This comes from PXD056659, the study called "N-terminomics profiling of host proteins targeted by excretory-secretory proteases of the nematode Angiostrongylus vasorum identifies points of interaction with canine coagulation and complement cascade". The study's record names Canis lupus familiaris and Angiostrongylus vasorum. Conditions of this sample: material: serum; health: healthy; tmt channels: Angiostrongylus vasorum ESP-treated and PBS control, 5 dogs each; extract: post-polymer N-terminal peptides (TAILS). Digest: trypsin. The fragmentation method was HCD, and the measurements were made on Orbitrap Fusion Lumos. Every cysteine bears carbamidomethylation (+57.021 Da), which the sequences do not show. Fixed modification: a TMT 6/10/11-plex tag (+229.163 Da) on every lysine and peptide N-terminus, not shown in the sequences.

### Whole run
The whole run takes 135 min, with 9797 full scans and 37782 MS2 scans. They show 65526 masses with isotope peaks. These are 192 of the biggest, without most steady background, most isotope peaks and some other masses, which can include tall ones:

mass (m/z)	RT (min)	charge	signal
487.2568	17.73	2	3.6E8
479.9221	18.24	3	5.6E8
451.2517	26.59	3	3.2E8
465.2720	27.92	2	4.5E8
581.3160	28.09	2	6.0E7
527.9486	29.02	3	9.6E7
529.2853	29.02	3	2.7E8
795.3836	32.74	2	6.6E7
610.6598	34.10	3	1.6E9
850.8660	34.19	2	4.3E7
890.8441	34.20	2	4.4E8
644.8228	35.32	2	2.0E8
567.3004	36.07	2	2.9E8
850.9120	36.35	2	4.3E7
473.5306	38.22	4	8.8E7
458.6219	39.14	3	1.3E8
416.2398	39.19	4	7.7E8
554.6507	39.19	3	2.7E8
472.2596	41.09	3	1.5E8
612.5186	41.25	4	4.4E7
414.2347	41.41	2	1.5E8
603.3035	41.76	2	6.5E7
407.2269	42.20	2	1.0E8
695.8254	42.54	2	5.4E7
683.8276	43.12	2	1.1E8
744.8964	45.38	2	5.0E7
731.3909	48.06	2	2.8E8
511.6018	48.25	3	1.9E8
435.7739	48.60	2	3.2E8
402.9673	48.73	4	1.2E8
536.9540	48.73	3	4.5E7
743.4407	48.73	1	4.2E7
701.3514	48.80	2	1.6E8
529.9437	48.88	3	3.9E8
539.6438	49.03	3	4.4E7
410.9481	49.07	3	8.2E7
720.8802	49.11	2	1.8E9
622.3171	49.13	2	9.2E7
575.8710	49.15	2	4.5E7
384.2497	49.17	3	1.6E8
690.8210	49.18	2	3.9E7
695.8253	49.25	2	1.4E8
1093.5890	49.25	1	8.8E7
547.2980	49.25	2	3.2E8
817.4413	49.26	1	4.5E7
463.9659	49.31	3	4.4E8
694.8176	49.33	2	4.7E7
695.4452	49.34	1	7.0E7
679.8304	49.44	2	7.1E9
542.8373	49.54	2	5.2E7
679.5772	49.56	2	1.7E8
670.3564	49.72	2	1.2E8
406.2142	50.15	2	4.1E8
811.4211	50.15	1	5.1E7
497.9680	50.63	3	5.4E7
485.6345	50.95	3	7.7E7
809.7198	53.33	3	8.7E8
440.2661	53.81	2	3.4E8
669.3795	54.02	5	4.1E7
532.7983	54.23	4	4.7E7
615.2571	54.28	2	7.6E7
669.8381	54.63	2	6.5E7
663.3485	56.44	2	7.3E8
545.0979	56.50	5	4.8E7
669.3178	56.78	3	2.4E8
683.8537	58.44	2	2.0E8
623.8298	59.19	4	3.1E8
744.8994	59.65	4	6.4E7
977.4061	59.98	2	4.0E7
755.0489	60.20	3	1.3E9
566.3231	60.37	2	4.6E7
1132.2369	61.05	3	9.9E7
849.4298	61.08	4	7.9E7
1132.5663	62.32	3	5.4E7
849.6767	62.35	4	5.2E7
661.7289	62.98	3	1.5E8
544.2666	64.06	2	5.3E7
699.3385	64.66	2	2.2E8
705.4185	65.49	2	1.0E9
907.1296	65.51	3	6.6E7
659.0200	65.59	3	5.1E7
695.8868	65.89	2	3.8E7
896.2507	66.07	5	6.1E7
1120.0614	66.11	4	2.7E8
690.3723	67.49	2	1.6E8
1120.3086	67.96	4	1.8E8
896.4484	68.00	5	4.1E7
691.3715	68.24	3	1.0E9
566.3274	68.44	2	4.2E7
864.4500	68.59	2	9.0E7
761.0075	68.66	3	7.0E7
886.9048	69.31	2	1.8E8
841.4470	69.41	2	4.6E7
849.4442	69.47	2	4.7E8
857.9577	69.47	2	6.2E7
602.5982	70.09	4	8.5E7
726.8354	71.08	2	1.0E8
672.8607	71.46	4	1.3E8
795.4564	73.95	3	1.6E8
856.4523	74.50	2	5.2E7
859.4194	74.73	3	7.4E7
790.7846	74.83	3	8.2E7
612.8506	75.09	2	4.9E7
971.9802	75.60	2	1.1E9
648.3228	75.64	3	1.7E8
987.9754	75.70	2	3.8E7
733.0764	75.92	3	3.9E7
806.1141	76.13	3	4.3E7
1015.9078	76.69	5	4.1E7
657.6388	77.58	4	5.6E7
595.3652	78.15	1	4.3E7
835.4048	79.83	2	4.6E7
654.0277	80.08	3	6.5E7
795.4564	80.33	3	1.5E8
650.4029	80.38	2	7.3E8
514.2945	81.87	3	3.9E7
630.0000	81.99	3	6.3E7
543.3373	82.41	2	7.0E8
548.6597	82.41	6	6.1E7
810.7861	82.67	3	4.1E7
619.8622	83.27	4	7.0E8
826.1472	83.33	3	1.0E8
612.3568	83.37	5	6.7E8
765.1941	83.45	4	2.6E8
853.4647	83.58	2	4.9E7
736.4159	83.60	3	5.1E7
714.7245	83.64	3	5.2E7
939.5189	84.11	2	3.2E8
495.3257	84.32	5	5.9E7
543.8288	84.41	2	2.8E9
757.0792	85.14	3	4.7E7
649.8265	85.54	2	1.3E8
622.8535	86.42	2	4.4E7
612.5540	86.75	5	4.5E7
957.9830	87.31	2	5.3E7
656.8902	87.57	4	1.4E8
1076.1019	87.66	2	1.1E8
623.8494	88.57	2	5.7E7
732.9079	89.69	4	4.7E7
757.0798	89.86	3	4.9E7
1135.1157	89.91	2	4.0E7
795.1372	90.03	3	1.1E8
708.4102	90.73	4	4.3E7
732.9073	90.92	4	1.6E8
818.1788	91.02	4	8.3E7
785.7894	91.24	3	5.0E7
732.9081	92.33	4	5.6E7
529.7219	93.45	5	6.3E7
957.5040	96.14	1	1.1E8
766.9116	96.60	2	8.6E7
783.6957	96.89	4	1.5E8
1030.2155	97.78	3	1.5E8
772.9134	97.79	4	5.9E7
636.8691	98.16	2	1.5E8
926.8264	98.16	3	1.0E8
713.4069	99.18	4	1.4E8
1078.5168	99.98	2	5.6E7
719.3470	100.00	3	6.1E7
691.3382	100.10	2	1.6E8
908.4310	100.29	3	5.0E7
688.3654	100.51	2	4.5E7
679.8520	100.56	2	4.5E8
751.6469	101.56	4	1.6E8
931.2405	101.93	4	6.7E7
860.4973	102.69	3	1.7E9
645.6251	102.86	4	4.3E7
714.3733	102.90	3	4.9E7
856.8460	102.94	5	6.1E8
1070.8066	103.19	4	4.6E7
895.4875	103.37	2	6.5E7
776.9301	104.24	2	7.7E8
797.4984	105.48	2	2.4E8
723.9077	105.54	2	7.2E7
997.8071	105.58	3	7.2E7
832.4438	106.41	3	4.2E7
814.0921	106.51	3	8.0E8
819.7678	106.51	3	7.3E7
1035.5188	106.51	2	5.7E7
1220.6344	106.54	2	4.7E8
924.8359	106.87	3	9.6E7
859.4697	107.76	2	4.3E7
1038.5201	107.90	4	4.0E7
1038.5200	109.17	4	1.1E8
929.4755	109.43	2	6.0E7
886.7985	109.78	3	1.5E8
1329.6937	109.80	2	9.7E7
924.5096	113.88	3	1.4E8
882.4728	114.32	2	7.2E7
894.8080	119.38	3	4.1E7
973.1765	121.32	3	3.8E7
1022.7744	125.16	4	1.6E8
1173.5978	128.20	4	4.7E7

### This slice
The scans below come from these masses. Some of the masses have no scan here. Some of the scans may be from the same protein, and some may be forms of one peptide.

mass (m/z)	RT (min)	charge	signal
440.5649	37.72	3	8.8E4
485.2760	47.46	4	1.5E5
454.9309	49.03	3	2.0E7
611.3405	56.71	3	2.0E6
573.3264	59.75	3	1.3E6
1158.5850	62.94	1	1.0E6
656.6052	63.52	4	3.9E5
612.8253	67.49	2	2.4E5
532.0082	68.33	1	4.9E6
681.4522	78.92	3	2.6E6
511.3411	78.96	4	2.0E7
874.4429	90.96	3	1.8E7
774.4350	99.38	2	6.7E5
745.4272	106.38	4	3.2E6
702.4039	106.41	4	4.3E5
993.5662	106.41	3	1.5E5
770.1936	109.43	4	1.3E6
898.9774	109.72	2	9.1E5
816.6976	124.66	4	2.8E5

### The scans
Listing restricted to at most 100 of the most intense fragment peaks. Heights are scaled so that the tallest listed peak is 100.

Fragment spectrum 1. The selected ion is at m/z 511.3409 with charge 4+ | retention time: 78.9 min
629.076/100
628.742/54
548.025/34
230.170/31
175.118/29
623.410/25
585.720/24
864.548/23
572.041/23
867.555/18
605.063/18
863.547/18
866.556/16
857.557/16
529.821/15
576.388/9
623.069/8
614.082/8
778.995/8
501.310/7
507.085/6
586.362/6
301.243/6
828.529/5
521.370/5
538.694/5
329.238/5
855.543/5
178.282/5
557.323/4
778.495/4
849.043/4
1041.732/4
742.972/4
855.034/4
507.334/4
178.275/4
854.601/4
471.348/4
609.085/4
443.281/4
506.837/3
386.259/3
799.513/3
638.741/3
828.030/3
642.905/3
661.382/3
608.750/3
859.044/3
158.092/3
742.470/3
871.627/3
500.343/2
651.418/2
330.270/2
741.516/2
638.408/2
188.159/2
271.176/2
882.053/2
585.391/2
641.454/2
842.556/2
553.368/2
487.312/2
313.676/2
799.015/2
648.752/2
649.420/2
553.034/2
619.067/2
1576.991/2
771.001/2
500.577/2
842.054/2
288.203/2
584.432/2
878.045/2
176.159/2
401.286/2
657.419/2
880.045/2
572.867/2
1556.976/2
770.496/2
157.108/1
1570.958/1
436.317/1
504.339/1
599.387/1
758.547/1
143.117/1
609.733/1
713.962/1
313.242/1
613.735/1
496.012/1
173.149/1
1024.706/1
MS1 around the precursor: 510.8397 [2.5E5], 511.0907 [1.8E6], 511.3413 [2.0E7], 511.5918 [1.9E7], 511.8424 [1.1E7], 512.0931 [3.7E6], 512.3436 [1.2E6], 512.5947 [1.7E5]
Annotated peaks:
157.11  y1-H2O
158.09  y1-NH3
175.12  y1
230.17  whole tag
271.18  y2-NH3
288.20  y2
301.24  a1
329.24  b1
386.26  b2
401.29  y3
436.32  y5²⁺
443.28  b3
496.01  y9³⁺
501.31  b6²⁺
506.84  prec-H2O⁴⁺
507.09  prec-NH3⁴⁺
507.33  prec-NH3⁴⁺+i
521.37  y7²⁺
529.82  b7²⁺
548.03  b10³⁺
553.03  y11³⁺
553.37  y11³⁺+i
557.32  b4
572.04  y12³⁺
584.43  internal ILK
585.72  b11³⁺
586.36  b8²⁺
623.41  b12³⁺
641.45  internal KGIL
642.91  b9²⁺
741.52  y4-NH3
758.55  y4
849.04  y12-NH3²⁺
854.60  y5-NH3
857.56  y12²⁺
871.63  y5
1024.71  y7-NH3
1041.73  y7
Likeliest peptide: VGGNSKGILKILR
Probability: 0.99
Competing matches: none close
Protein: C4a anaphylatoxin (LOC481722, A0A8P0PB17, Canis lupus)

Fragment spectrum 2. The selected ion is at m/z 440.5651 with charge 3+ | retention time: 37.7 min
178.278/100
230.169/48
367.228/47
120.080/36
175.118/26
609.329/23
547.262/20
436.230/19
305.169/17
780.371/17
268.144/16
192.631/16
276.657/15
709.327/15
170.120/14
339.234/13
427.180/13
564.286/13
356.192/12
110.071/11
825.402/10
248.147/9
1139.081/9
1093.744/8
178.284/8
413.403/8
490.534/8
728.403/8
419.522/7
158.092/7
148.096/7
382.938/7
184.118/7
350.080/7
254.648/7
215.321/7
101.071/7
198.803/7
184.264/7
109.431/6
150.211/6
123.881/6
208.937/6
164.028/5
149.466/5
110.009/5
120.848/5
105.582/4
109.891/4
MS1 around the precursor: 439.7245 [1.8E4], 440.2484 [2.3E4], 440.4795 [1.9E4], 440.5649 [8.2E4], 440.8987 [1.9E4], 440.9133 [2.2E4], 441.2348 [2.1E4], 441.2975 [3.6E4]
Annotated peaks:
101.07  immonium Q
110.07  immonium H
120.08  immonium F
158.09  y1-NH3
175.12  y1
184.12  b1²⁺
230.17  whole tag
248.15  b2²⁺
268.14  b3-NH3²⁺
276.66  b3²⁺
305.17  b4²⁺
339.23  a1
367.23  b1
436.23  y4
547.26  y5-NH3
564.29  y5
609.33  b4
825.40  y8
Likeliest peptide: HQGGFQGGFR
Probability: 0.99
Competing matches: none close
Protein: C4a anaphylatoxin (LOC481722, A0A8P0PB17, Canis lupus)

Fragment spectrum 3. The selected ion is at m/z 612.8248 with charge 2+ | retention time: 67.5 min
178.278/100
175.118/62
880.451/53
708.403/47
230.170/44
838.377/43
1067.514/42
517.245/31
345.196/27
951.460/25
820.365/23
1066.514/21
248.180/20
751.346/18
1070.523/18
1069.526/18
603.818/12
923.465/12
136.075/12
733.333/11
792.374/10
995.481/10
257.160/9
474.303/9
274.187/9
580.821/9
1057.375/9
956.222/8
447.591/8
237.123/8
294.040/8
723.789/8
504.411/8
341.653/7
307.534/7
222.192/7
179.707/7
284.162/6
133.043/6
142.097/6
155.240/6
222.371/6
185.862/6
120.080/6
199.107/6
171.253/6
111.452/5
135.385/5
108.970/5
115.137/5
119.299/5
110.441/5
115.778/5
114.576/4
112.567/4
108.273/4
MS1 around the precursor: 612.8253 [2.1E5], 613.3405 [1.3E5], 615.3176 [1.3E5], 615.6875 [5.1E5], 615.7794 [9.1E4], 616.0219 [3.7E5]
Annotated peaks:
120.08  immonium F
175.12  y1
230.17  whole tag
257.16  y2-NH3
274.19  y2
345.20  b1
474.30  y4
517.25  b3
603.82  prec-H2O²⁺
708.40  y6
733.33  b5-H2O
751.35  b5
820.37  b6-H2O
838.38  b6
880.45  y8
923.47  a7
951.46  b7
Likeliest peptide: DGDFSSLVR
Probability: 0.99
Competing matches: none close
Protein: C4a anaphylatoxin (LOC481722, A0A8P0PB17, Canis lupus)

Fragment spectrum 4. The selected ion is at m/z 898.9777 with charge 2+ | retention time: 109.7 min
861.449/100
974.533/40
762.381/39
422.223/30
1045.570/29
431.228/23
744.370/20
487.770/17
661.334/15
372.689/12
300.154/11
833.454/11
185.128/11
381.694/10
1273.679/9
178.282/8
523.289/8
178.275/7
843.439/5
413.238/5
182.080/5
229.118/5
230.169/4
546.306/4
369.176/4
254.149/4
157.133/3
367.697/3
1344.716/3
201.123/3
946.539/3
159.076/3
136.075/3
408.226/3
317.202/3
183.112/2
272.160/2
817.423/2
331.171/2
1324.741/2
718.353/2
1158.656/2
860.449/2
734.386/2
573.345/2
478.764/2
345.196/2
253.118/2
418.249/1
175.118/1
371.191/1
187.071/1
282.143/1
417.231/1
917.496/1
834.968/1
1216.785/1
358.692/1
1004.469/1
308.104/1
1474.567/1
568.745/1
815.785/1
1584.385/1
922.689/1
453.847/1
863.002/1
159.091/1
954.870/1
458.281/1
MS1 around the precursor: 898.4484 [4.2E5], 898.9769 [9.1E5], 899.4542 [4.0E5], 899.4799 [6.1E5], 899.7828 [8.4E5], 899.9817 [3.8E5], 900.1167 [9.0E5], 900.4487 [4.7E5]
Annotated peaks:
136.08  immonium Y
157.13  internal IA-CO
159.08  internal SA
182.08  y1
183.11  internal TV-H2O
185.13  internal IA
187.07  internal DA
201.12  internal TV
229.12  internal LD
230.17  whole tag
253.12  y2
254.15  internal ALS-H2O
272.16  internal ALS
300.15  internal ALD
317.20  b1
371.19  internal ALDA
413.24  internal IALD
418.25  b2
546.31  b3
661.33  b4
734.39  a5
744.37  b5-H2O
762.38  b5
833.45  a6
843.44  b6-H2O
861.45  b6
946.54  a7
974.53  b7
1045.57  b8
1158.66  b9
1273.68  b10
1344.72  b11
Likeliest peptide: STQDTVIALDALSAY
Probability: 0.99
Competing matches: none close
Protein: C4a anaphylatoxin (LOC481722, A0A8P0PB17, Canis lupus)

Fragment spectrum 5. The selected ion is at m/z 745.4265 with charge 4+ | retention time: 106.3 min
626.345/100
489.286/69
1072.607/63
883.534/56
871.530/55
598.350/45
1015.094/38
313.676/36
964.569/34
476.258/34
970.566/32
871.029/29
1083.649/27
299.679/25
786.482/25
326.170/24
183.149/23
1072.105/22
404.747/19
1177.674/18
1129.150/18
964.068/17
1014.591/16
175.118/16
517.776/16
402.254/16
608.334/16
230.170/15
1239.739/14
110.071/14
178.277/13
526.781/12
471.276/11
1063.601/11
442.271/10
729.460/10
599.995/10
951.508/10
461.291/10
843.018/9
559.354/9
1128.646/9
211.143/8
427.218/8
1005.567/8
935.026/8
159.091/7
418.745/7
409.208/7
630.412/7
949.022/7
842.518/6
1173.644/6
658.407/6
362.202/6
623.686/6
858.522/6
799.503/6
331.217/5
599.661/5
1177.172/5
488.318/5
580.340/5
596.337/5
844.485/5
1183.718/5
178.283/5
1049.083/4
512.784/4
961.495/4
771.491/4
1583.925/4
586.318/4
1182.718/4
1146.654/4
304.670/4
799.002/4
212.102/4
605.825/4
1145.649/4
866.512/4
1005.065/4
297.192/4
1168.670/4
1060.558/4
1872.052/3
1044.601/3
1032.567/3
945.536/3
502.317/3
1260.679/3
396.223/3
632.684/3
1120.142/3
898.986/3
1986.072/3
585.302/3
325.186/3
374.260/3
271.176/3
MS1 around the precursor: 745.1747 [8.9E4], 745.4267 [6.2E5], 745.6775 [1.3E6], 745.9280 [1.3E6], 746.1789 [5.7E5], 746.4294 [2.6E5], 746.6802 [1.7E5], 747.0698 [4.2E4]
Annotated peaks:
110.07  immonium H
159.09  immonium W
175.12  y1
183.15  internal PL-CO
211.14  internal PL
212.10  internal PGG
230.17  whole tag
271.18  y2-NH3
304.67  b4-H2O²⁺
313.68  b4²⁺
325.19  internal PGGL
326.17  internal PLD
331.22  b1
362.20  b5²⁺
374.26  a2
396.22  internal PGGLA
402.25  b2
418.75  b6²⁺
427.22  internal PLDT
442.27  y9²⁺
461.29  a3
471.28  b3-H2O
476.26  b7²⁺
488.32  y4
489.29  b3
502.32  internal GSK
517.78  b8-H2O²⁺
526.78  b8²⁺
559.35  y5
598.35  a4
599.66  b13³⁺
600.00  b13³⁺+i
608.33  b4-H2O
626.35  b4
632.68  b14³⁺
729.46  y7
786.48  y8
799.00  y14²⁺
799.50  y14²⁺+i
842.52  y15²⁺
843.02  y15²⁺+i
866.51  y9-NH3
871.03  y16²⁺
871.53  y16²⁺+i
883.53  y9
898.99  b13²⁺
951.51  b7
964.07  y17²⁺
964.57  y17²⁺+i
970.57  y10
1005.07  b15²⁺
1005.57  b15²⁺+i
1014.59  y18²⁺
1015.09  y18²⁺+i
1063.60  y19-NH3²⁺
1072.11  y19²⁺
1083.65  y11
1120.14  y20-NH3²⁺
1128.65  y20²⁺
1129.15  y20²⁺+i
1168.67  y21-NH3²⁺
1177.17  y21²⁺
1182.72  y12
1183.72  y12+i
1239.74  y13
Likeliest peptide: TASHPLDTWGSKGVLSPGGLASLLR
Probability: 0.99
Competing matches: none close
Protein: C4a anaphylatoxin (LOC481722, A0A8P0PB17, Canis lupus)

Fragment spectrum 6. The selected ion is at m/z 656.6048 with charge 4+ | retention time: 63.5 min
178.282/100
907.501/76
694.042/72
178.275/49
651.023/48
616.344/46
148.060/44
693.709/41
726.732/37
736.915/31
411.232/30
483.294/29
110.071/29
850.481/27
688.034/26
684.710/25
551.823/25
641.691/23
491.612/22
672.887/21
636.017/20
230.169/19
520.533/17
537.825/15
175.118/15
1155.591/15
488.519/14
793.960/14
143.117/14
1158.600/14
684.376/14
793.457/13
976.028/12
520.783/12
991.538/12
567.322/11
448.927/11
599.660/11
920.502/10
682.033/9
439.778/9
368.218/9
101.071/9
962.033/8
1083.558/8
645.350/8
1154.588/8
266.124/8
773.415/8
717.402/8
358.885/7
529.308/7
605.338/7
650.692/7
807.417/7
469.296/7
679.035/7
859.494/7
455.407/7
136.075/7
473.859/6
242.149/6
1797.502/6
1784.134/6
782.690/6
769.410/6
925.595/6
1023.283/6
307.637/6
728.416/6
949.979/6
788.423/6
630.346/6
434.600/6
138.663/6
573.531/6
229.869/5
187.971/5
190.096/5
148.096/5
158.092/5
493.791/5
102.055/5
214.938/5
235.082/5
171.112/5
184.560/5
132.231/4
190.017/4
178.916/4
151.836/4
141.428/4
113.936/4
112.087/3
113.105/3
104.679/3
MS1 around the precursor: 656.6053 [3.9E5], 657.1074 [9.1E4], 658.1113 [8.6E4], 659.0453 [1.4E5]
Annotated peaks:
101.07  immonium Q
102.06  immonium E
110.07  immonium H
143.12  internal GL-CO
148.06  y1
171.11  internal GL
230.17  whole tag
242.15  internal LQ
266.12  internal HQ
368.22  b6³⁺
411.23  b7³⁺
439.78  b4²⁺
448.93  b8³⁺
483.29  b5²⁺
491.61  b9³⁺
529.31  b10³⁺
551.82  b6²⁺
567.32  b11³⁺
605.34  b12³⁺
616.34  b7²⁺
651.02  b13³⁺
672.89  b8²⁺
693.71  b14³⁺
694.04  b14³⁺+i
726.73  b15³⁺
736.92  b9²⁺
769.41  b16³⁺
788.42  b17³⁺
793.46  b10²⁺
793.96  b10²⁺+i
850.48  b11²⁺
907.50  b12²⁺
976.03  b13²⁺
Likeliest peptide: SGFKSHELQLNNHQVQGLE
Probability: 0.99
Competing matches: none close
Protein: C4a anaphylatoxin (LOC481722, A0A8P0PB17, Canis lupus)

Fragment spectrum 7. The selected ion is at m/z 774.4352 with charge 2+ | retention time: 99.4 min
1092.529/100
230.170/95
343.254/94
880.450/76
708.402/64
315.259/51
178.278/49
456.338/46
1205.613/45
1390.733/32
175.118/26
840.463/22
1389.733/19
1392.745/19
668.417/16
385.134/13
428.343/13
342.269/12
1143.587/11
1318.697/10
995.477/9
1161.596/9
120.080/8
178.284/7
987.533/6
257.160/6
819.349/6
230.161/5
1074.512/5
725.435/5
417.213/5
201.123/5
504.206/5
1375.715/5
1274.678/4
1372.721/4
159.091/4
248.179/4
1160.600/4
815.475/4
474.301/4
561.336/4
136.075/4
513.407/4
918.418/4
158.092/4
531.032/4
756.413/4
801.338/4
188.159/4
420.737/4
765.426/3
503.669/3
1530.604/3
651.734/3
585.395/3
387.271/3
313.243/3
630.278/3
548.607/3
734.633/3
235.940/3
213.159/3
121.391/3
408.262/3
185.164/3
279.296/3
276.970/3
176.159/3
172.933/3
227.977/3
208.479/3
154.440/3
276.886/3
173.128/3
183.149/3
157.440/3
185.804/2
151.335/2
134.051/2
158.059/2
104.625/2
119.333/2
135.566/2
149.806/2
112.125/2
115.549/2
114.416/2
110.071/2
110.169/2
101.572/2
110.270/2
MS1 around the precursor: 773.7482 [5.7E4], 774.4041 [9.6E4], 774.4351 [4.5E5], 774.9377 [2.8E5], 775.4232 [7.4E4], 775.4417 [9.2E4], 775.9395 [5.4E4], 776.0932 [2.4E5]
Against scan 3, this peptide measures about 323.22 Da heavier. Recurring here: scan 3's y1, y4, y6 and y8. Shifted by that mass: that scan's b1 to 668.42 (b4 here), b3 to 840.46 (b6 here), b6 to 1161.60 (b9 here), b7 to 1274.68 (b10 here).
Annotated peaks:
120.08  immonium F
158.09  y1-NH3
173.13  internal SL-CO
175.12  y1
185.16  internal LV-CO
201.12  internal SL
213.16  internal LV
230.17  whole tag
257.16  y2-NH3
315.26  a1
343.25  b1
385.13  internal PDGD
387.27  y3
428.34  a2
456.34  b2
474.30  y4
561.34  y5
668.42  b4
708.40  y6
725.44  b5
765.43  prec-H2O²⁺
840.46  b6
880.45  y8
987.53  b7
995.48  y9
1074.51  y10-H2O
1092.53  y10
1143.59  b9-H2O
1161.60  b9
1205.61  y11
1274.68  b10
Likeliest peptide: IIPDGDFSSLVR
Probability: 0.99
Competing matches: none close
Protein: C4a anaphylatoxin (LOC481722, A0A8P0PB17, Canis lupus)

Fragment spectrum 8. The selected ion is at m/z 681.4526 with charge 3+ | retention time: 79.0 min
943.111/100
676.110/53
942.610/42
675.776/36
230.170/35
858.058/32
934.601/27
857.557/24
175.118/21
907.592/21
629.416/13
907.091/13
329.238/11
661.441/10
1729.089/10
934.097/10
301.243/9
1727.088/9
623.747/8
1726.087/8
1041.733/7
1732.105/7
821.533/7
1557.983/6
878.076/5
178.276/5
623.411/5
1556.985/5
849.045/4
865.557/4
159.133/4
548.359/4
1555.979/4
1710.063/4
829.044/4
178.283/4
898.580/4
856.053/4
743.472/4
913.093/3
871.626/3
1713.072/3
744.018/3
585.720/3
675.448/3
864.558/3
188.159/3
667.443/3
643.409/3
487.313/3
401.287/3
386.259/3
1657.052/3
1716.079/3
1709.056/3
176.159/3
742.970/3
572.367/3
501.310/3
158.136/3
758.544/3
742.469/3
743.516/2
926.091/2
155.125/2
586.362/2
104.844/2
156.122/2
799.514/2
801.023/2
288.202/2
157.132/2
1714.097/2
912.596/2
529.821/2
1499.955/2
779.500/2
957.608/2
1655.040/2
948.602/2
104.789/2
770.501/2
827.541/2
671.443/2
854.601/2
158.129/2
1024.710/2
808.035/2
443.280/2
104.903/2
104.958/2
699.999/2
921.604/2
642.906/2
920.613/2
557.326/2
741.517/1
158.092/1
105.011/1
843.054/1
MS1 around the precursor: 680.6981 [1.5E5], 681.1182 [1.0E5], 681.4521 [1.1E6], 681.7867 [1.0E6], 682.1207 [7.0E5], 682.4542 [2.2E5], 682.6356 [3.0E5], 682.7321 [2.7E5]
The same neutral mass as scan 1, at another charge and at about the same time. Shared peaks include that scan's b9²⁺, y1, y2, y3, y4, y5, y7 and y12²⁺.
Annotated peaks:
158.09  y1-NH3
175.12  y1
230.17  whole tag
288.20  y2
301.24  a1
329.24  b1
386.26  b2
401.29  y3
443.28  b3
501.31  b6²⁺
529.82  b7²⁺
557.33  b4
586.36  b8²⁺
642.91  b9²⁺
675.45  prec-H2O³⁺
675.78  prec-NH3³⁺
676.11  prec-NH3³⁺+i
700.00  y8²⁺
741.52  y4-NH3
743.52  y9²⁺
744.02  y9²⁺+i
758.54  y4
821.53  b10²⁺
829.04  y11²⁺
849.05  y12-NH3²⁺
854.60  y5-NH3
857.56  y12²⁺
858.06  y12²⁺+i
871.63  y5
878.08  b11²⁺
1024.71  y7-NH3
1041.73  y7
1714.10  y12
Likeliest peptide: VGGNSKGILKILR
Probability: 0.99
Competing matches: none close
Protein: C4a anaphylatoxin (LOC481722, A0A8P0PB17, Canis lupus)

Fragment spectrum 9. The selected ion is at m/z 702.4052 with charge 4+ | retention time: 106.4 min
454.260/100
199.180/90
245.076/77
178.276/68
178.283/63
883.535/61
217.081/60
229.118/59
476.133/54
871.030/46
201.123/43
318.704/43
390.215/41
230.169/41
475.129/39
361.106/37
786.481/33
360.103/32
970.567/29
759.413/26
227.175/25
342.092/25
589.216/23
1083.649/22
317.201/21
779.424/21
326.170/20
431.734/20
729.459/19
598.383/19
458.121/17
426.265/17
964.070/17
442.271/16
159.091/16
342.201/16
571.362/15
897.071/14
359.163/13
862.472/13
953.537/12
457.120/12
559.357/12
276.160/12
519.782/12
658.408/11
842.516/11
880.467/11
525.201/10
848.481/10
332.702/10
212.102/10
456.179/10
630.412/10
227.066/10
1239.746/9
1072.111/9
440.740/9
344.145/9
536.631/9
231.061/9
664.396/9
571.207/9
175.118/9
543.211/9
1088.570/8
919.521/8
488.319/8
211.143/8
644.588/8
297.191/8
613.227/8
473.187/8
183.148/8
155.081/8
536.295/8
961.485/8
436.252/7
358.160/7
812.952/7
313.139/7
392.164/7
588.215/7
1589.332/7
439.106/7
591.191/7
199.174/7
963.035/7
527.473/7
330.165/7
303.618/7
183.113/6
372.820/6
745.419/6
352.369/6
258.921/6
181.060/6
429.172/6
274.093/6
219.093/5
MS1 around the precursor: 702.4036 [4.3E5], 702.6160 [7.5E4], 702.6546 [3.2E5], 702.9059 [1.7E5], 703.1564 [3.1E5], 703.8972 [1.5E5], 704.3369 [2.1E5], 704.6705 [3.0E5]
Relative to scan 5, this peptide measures about 172.09 Da lighter. Shared peaks include scan 5's y9²⁺, y10, y11, y13, y15²⁺, y16²⁺, y17²⁺ and y19²⁺. Shifted by that mass, divided by the ion's charge: that scan's b3 to 317.20 (b1 here), b4 to 454.26 (b2 here), b5²⁺ to 276.16 (b3²⁺ here), b6²⁺ to 332.70 (b4²⁺ here), b7 to 779.42 (b5 here).
Annotated peaks:
159.09  immonium W
175.12  y1
212.10  internal PGG
230.17  whole tag
276.16  b3²⁺
317.20  b1
326.17  internal PLD
330.17  internal LDT
332.70  b4²⁺
390.22  b5²⁺
426.27  a2
431.73  b6-H2O²⁺
436.25  b2-H2O
440.74  b6²⁺
442.27  y9²⁺
454.26  b2
488.32  y4
559.36  y5
664.40  b4
729.46  y7
779.42  b5
786.48  y8
812.95  b11²⁺
842.52  y15²⁺
862.47  b12²⁺
871.03  y16²⁺
880.47  b6
883.54  y9
953.54  y10-NH3
964.07  y17²⁺
970.57  y10
1072.11  y19²⁺
1083.65  y11
1239.75  y13
Likeliest peptide: SHPLDTWGSKGVLSPGGLASLLR
Probability: 0.99
Competing matches: none close
Protein: C4a anaphylatoxin (LOC481722, A0A8P0PB17, Canis lupus)

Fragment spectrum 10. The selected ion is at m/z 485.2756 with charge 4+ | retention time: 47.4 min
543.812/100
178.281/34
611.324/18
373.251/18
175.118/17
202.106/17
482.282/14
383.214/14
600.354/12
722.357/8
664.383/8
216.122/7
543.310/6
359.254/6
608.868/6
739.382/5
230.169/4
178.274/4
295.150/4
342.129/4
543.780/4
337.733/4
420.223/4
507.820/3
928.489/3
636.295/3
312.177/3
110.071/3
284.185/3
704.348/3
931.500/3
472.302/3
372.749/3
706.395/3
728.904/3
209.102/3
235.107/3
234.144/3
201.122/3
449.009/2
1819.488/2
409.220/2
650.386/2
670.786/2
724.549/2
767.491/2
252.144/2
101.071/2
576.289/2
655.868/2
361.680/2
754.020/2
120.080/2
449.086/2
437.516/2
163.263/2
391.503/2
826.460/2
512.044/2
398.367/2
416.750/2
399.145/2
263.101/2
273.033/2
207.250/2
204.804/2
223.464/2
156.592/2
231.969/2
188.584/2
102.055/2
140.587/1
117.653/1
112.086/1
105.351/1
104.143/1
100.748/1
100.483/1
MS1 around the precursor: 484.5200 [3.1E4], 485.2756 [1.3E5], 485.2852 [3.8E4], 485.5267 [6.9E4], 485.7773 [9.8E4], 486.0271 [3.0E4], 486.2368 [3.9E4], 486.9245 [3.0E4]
Annotated peaks:
101.07  immonium Q
102.06  immonium E
110.07  immonium H
112.09  immonium R-NH3
156.59  y2²⁺
175.12  y1
209.10  internal AH
230.17  whole tag
295.15  y2-NH3
312.18  y2
337.73  b2²⁺
342.13  internal PED
361.68  y6-NH3²⁺
373.25  b3²⁺
383.21  y3
482.28  y4
543.81  b6²⁺
600.35  b7²⁺
611.32  y5
655.87  b8-NH3²⁺
664.38  b8²⁺
722.36  y6-NH3
728.90  b9²⁺
739.38  y6
Likeliest peptide: SKAPEDLQEVAHR
Probability: 0.99
Competing matches: none close
Protein: C4a anaphylatoxin (LOC481722, A0A8P0PB17, Canis lupus)

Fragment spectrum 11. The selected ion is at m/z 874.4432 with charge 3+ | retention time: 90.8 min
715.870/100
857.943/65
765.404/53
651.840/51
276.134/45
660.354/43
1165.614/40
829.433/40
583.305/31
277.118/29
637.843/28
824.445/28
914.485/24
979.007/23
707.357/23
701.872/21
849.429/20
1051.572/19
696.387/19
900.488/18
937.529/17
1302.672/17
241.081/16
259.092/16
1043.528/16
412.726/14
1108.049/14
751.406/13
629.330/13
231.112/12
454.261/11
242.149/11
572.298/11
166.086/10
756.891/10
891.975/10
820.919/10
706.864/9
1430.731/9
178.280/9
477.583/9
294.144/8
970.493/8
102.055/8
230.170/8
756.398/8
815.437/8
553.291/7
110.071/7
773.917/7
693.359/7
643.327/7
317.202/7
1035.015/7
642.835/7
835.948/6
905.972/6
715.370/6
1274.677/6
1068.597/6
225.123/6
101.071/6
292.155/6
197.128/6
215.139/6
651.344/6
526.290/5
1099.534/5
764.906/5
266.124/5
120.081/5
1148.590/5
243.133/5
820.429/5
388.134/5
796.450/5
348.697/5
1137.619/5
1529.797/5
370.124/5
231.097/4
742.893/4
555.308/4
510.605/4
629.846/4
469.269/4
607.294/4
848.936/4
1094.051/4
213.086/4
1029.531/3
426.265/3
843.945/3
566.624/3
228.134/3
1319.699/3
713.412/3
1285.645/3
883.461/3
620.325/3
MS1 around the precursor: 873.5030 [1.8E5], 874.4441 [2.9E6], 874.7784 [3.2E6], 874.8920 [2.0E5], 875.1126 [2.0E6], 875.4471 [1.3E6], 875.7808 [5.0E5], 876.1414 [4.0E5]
Annotated peaks:
101.07  immonium Q
102.06  immonium E
110.07  immonium H
120.08  immonium F
166.09  y1
215.14  internal EL-CO
225.12  internal EL-H2O
228.13  internal LN
230.17  whole tag
231.10  internal EE-CO
241.08  internal EE-H2O
242.15  internal LQ
243.13  internal EL
259.09  internal EE
266.12  internal HQ
276.13  y2-H2O
277.12  y2-NH3
292.16  b3²⁺
294.14  y2
317.20  b1
348.70  b4²⁺
370.12  internal EEE-H2O
388.13  internal EEE
412.73  b5²⁺
426.27  a2
454.26  b2
469.27  b6²⁺
526.29  b7²⁺
555.31  a3
583.31  b3
642.84  b9-H2O²⁺
643.33  b9-NH3²⁺
651.84  b9²⁺
696.39  b4
706.86  b10-H2O²⁺
707.36  b10-NH3²⁺
715.87  b10²⁺
756.40  b11-H2O²⁺
756.89  b11-NH3²⁺
765.40  b11²⁺
796.45  a5
820.43  b12-H2O²⁺
820.92  b12-NH3²⁺
824.45  b5
829.43  b12²⁺
848.94  b13-H2O²⁺
849.43  b13-NH3²⁺
857.94  b13²⁺
905.97  b14-NH3²⁺
914.49  b14²⁺
937.53  b6
970.49  b15-NH3²⁺
979.01  b15²⁺
1035.02  b16-NH3²⁺
1043.53  b16²⁺
1051.57  b7
1099.53  b17-NH3²⁺
1108.05  b17²⁺
1137.62  a8
1148.59  b8-NH3
1165.61  b8
1274.68  a9
1285.65  b9-NH3
1302.67  b9
1430.73  b10
1529.80  b11
Likeliest peptide: SHELQLNNHQVQGLEEELQF
Probability: 0.99
Competing matches: none close
Protein: C4a anaphylatoxin (LOC481722, A0A8P0PB17, Canis lupus)

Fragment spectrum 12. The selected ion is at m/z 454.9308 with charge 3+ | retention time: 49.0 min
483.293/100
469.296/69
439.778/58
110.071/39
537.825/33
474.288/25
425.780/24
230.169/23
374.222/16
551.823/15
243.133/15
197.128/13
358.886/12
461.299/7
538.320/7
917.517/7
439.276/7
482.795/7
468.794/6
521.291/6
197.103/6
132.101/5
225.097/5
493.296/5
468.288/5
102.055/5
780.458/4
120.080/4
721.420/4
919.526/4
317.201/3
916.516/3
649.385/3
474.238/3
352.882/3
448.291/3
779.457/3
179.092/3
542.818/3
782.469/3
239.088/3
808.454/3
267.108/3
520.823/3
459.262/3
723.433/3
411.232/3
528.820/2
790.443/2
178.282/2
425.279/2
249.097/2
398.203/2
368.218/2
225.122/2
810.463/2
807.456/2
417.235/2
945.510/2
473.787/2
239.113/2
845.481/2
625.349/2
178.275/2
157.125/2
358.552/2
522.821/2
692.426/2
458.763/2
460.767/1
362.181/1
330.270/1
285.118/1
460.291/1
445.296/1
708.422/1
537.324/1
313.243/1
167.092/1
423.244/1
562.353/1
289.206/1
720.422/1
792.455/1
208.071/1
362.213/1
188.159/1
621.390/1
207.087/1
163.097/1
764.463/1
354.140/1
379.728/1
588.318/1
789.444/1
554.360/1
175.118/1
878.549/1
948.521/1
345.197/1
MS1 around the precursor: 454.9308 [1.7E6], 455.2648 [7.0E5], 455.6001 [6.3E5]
Against scan 6, this peptide measures about 1260.62 Da lighter. Recurring here: that scan's b4²⁺, b5²⁺ and b6²⁺.
Annotated peaks:
102.06  immonium E
110.07  immonium H
120.08  immonium F
132.10  y1
197.10  internal SH-CO
207.09  internal SH-H2O
225.10  internal SH
230.17  whole tag
239.11  internal HE-CO
243.13  y2-H2O
249.10  internal HE-H2O
267.11  internal HE
289.21  a1
317.20  b1
354.14  internal SHE
374.22  b2
398.20  y3
439.78  b4²⁺
445.30  internal KS
474.29  b5-H2O²⁺
483.29  b5²⁺
493.30  a3
521.29  b3
542.82  b6-H2O²⁺
551.82  b6²⁺
562.35  internal GFK
649.39  internal GFKS
878.55  b4
Likeliest peptide: SGFKSHEL
Probability: 0.98
Competing matches: none close
Protein: C4a anaphylatoxin (LOC481722, A0A8P0PB17, Canis lupus)

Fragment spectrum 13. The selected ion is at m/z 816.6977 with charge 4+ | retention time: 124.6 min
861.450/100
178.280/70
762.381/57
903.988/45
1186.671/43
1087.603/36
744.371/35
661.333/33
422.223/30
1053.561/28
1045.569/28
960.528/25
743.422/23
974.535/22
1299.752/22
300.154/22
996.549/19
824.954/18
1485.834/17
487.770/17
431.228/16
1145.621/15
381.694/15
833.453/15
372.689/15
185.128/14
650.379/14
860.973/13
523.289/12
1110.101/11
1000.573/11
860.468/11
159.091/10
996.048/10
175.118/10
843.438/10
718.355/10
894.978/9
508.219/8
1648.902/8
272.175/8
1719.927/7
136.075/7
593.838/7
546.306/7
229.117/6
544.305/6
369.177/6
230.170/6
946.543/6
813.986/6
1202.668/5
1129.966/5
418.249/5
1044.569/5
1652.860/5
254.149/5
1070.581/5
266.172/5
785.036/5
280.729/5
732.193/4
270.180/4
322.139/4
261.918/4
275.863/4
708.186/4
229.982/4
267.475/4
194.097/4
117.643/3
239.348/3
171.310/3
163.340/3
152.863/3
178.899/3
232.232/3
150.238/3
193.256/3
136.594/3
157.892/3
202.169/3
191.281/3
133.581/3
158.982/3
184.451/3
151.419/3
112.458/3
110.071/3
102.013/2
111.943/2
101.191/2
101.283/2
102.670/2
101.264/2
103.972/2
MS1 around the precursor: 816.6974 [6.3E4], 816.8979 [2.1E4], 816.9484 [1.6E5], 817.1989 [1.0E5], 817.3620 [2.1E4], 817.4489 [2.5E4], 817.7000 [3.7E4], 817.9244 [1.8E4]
Compared with scan 4, the neutral mass is about 1466.82 Da heavier. Recurring here: that scan's b2, b3, b4, b5, b6, b7 and b8. Shifted by that mass: that scan's y1 to 1648.90 (y11 here), y2 to 1719.93 (y12 here).
Annotated peaks:
110.07  immonium H
136.08  immonium Y
159.09  immonium W
175.12  y1
185.13  internal IA
229.12  internal LD
230.17  whole tag
300.15  internal ALD
322.14  internal SAY
418.25  b2
508.22  internal SAYW
544.31  y7²⁺
546.31  b3
593.84  y8²⁺
650.38  y9²⁺
661.33  b4
743.42  y10²⁺
744.37  b5-H2O
762.38  b5
824.95  y11²⁺
833.45  a6
843.44  b6-H2O
860.47  y12²⁺
860.97  y12²⁺+i
861.45  b6
894.98  y13-H2O²⁺
903.99  y13²⁺
946.54  a7
960.53  y14²⁺
974.54  b7
996.05  y15²⁺
996.55  y15²⁺+i
1000.57  y6
1045.57  b8
1053.56  y16²⁺
1070.58  y7-NH3
1087.60  y7
1110.10  y17²⁺
1145.62  y18²⁺
1186.67  y8
1299.75  y9
1485.83  y10
1648.90  y11
1719.93  y12
Likeliest peptide: STQDTVIALDALSAYWIVSHTTKER
Probability: 0.99
Competing matches: none close
Protein: C4a anaphylatoxin (LOC481722, A0A8P0PB17, Canis lupus)

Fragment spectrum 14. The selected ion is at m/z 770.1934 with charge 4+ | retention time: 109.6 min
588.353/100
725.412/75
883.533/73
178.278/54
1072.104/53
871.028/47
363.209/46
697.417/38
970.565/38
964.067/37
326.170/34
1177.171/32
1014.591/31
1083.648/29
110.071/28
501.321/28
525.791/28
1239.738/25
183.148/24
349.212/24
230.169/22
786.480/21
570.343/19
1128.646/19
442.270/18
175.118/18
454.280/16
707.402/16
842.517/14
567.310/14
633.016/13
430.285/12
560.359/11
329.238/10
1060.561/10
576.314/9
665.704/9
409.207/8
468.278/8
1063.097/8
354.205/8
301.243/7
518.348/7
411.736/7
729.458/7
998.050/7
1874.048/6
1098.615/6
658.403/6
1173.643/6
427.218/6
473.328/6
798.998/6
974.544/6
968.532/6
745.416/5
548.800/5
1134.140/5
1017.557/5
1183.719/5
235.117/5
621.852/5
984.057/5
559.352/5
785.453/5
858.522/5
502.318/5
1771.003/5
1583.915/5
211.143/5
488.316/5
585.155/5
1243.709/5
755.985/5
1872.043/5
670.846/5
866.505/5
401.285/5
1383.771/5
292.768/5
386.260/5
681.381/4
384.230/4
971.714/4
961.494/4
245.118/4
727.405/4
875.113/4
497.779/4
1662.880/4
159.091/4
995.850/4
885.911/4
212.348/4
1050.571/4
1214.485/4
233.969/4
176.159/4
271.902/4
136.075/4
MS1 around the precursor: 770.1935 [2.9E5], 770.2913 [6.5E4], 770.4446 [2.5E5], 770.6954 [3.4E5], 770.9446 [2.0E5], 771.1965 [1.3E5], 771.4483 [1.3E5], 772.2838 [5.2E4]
Compared with scan 5, the neutral mass is about 99.07 Da heavier. Recurring here: that scan's y14²⁺, y15²⁺, y16²⁺, y17²⁺, y18²⁺, y19²⁺, y20²⁺ and y21²⁺. Shifted by that mass, divided by the ion's charge: scan 5's b1 to 430.29 (b2 here), b2 to 501.32 (b3 here), b3 to 588.35 (b4 here), b4 to 725.41 (b5 here), b4²⁺ to 363.21 (b5²⁺ here).
Annotated peaks:
110.07  immonium H
159.09  immonium W
175.12  y1
183.15  internal PL-CO
211.14  internal PL
230.17  whole tag
235.12  internal HP
301.24  a1
326.17  internal PLD
329.24  b1
354.21  b5-H2O²⁺
363.21  b5²⁺
401.29  y3
411.74  b6²⁺
427.22  internal PLDT
430.29  b2
442.27  y9²⁺
468.28  b7²⁺
473.33  a3
488.32  y4
501.32  b3
502.32  internal GSK
525.79  b8²⁺
559.35  y5
560.36  a4
567.31  b9-H2O²⁺
570.34  b4-H2O
576.31  b9²⁺
588.35  b4
665.70  b15³⁺
697.42  a5
707.40  b5-H2O
725.41  b5
729.46  y7
786.48  y8
799.00  y14²⁺
842.52  y15²⁺
866.51  y9-NH3
871.03  y16²⁺
883.53  y9
964.07  y17²⁺
970.57  y10
998.05  b15²⁺
1014.59  y18²⁺
1050.57  b8
1063.10  y19-H2O²⁺
1072.10  y19²⁺
1083.65  y11
1128.65  y20²⁺
1177.17  y21²⁺
1239.74  y13
Likeliest peptide: VTASHPLDTWGSKGVLSPGGLASLLR
Probability: 0.99
Competing matches: none close
Protein: C4a anaphylatoxin (LOC481722, A0A8P0PB17, Canis lupus)

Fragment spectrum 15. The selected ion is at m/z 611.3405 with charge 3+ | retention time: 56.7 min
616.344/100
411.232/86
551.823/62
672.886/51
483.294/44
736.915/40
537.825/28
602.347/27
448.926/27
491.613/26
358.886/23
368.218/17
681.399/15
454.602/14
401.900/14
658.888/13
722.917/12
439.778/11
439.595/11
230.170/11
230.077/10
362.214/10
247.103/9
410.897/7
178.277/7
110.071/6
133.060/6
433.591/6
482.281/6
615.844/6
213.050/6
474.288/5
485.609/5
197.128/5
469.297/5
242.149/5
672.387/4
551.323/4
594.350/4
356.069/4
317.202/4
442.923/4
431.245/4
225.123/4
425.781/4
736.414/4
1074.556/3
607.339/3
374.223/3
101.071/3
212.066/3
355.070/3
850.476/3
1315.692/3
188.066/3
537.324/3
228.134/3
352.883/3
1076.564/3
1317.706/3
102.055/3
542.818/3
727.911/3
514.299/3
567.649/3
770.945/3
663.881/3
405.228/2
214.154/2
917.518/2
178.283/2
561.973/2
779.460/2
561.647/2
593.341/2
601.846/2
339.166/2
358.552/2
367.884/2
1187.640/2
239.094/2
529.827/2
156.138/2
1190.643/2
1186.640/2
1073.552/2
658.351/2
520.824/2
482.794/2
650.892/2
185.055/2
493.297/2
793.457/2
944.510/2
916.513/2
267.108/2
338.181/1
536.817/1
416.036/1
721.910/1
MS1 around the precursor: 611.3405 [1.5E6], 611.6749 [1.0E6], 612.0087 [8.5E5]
Relative to scan 12, the neutral mass is about 469.23 Da heavier. Recurring here: scan 12's b1, b2, b4²⁺, b5²⁺ and b6²⁺.
Annotated peaks:
101.07  immonium Q
102.06  immonium E
110.07  immonium H
133.06  y1
214.15  internal LQ-CO
228.13  internal LN
230.08  y2-NH3
230.17  whole tag
242.15  internal LQ
247.10  y2
267.11  internal HE
317.20  b1
374.22  b2
439.78  b4²⁺
474.29  b5-H2O²⁺
483.29  b5²⁺
493.30  a3
542.82  b6-H2O²⁺
551.82  b6²⁺
607.34  b7-H2O²⁺
616.34  b7²⁺
663.88  b8-H2O²⁺
672.89  b8²⁺
727.91  b9-H2O²⁺
736.92  b9²⁺
793.46  b10²⁺
850.48  b11²⁺
Likeliest peptide: SGFKSHELQLNN
Probability: 0.99
Competing matches: none close
Protein: C4a anaphylatoxin (LOC481722, A0A8P0PB17, Canis lupus)

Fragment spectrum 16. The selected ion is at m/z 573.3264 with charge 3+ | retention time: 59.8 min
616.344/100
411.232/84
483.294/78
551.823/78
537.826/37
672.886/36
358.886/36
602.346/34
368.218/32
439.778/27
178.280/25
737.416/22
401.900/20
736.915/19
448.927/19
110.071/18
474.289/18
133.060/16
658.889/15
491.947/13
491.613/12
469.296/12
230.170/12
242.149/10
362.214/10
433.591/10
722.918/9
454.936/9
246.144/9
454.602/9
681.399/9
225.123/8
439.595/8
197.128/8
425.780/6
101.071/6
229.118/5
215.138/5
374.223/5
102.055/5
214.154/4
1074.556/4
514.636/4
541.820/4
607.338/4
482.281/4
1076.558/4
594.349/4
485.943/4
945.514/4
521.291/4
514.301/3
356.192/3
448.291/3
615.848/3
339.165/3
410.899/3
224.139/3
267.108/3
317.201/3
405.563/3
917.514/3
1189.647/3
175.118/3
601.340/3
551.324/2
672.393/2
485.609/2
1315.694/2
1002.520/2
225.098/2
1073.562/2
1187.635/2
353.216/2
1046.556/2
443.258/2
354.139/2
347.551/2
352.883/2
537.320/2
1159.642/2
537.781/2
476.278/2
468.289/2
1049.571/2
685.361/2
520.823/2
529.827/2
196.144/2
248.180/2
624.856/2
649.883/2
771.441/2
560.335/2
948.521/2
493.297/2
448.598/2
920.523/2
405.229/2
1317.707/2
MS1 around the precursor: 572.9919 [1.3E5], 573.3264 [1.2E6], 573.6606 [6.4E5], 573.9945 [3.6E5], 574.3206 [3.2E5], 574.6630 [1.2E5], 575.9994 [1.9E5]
Relative to scan 15, this peptide measures about 114.04 Da lighter. Recurring here: that scan's b2, b4²⁺, b5²⁺, b6²⁺, b7²⁺, b8²⁺, b9²⁺ and y1.
Annotated peaks:
101.07  immonium Q
102.06  immonium E
110.07  immonium H
133.06  y1
214.15  internal LQ-CO
225.10  internal SH
229.12  y2-NH3
230.17  whole tag
242.15  internal LQ
246.14  y2
267.11  internal HE
317.20  b1
354.14  internal SHE
356.19  y3-H2O
374.22  b2
439.78  b4²⁺
474.29  b5-H2O²⁺
483.29  b5²⁺
493.30  a3
521.29  b3
551.82  b6²⁺
607.34  b7-H2O²⁺
616.34  b7²⁺
672.89  b8²⁺
736.92  b9²⁺
737.42  b9²⁺+i
Likeliest peptide: SGFKSHELQLN
Probability: 0.99
Competing matches: none close
Protein: C4a anaphylatoxin (LOC481722, A0A8P0PB17, Canis lupus)

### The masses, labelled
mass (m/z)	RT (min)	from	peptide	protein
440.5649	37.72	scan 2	HQGGFQGGFR	C4a anaphylatoxin (A0A8P0PB17)
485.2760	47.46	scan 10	SKAPEDLQEVAHR	C4a anaphylatoxin (A0A8P0PB17)
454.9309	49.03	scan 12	SGFKSHEL	C4a anaphylatoxin (A0A8P0PB17)
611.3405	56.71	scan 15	SGFKSHELQLNN	C4a anaphylatoxin (A0A8P0PB17)
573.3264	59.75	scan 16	SGFKSHELQLN	C4a anaphylatoxin (A0A8P0PB17)
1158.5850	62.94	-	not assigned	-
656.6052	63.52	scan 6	SGFKSHELQLNNHQVQGLE	C4a anaphylatoxin (A0A8P0PB17)
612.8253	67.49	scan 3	DGDFSSLVR	C4a anaphylatoxin (A0A8P0PB17)
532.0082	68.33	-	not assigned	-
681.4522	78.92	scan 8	VGGNSKGILKILR	C4a anaphylatoxin (A0A8P0PB17)
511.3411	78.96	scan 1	VGGNSKGILKILR	C4a anaphylatoxin (A0A8P0PB17)
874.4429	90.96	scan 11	SHELQLNNHQVQGLEEELQF	C4a anaphylatoxin (A0A8P0PB17)
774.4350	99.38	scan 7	IIPDGDFSSLVR	C4a anaphylatoxin (A0A8P0PB17)
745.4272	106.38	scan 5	TASHPLDTWGSKGVLSPGGLASLLR	C4a anaphylatoxin (A0A8P0PB17)
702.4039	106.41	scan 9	SHPLDTWGSKGVLSPGGLASLLR	C4a anaphylatoxin (A0A8P0PB17)
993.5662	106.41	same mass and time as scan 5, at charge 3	TASHPLDTWGSKGVLSPGGLASLLR	C4a anaphylatoxin (A0A8P0PB17)
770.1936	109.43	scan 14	VTASHPLDTWGSKGVLSPGGLASLLR	C4a anaphylatoxin (A0A8P0PB17)
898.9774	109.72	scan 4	STQDTVIALDALSAY	C4a anaphylatoxin (A0A8P0PB17)
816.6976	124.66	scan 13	STQDTVIALDALSAYWIVSHTTKER	C4a anaphylatoxin (A0A8P0PB17)

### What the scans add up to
- Scans 1, 2, 3, 4, 5, 6, 7, 8, 9, 10, 11, 12, 13, 14, 15 and 16: 15 peptides of C4a anaphylatoxin (LOC481722, A0A8P0PB17, Canis lupus). These scans cover residues 1122-1159, 1357-1369, 1445-1479, 1491-1514 and 1524-1536 of its 1898 residues.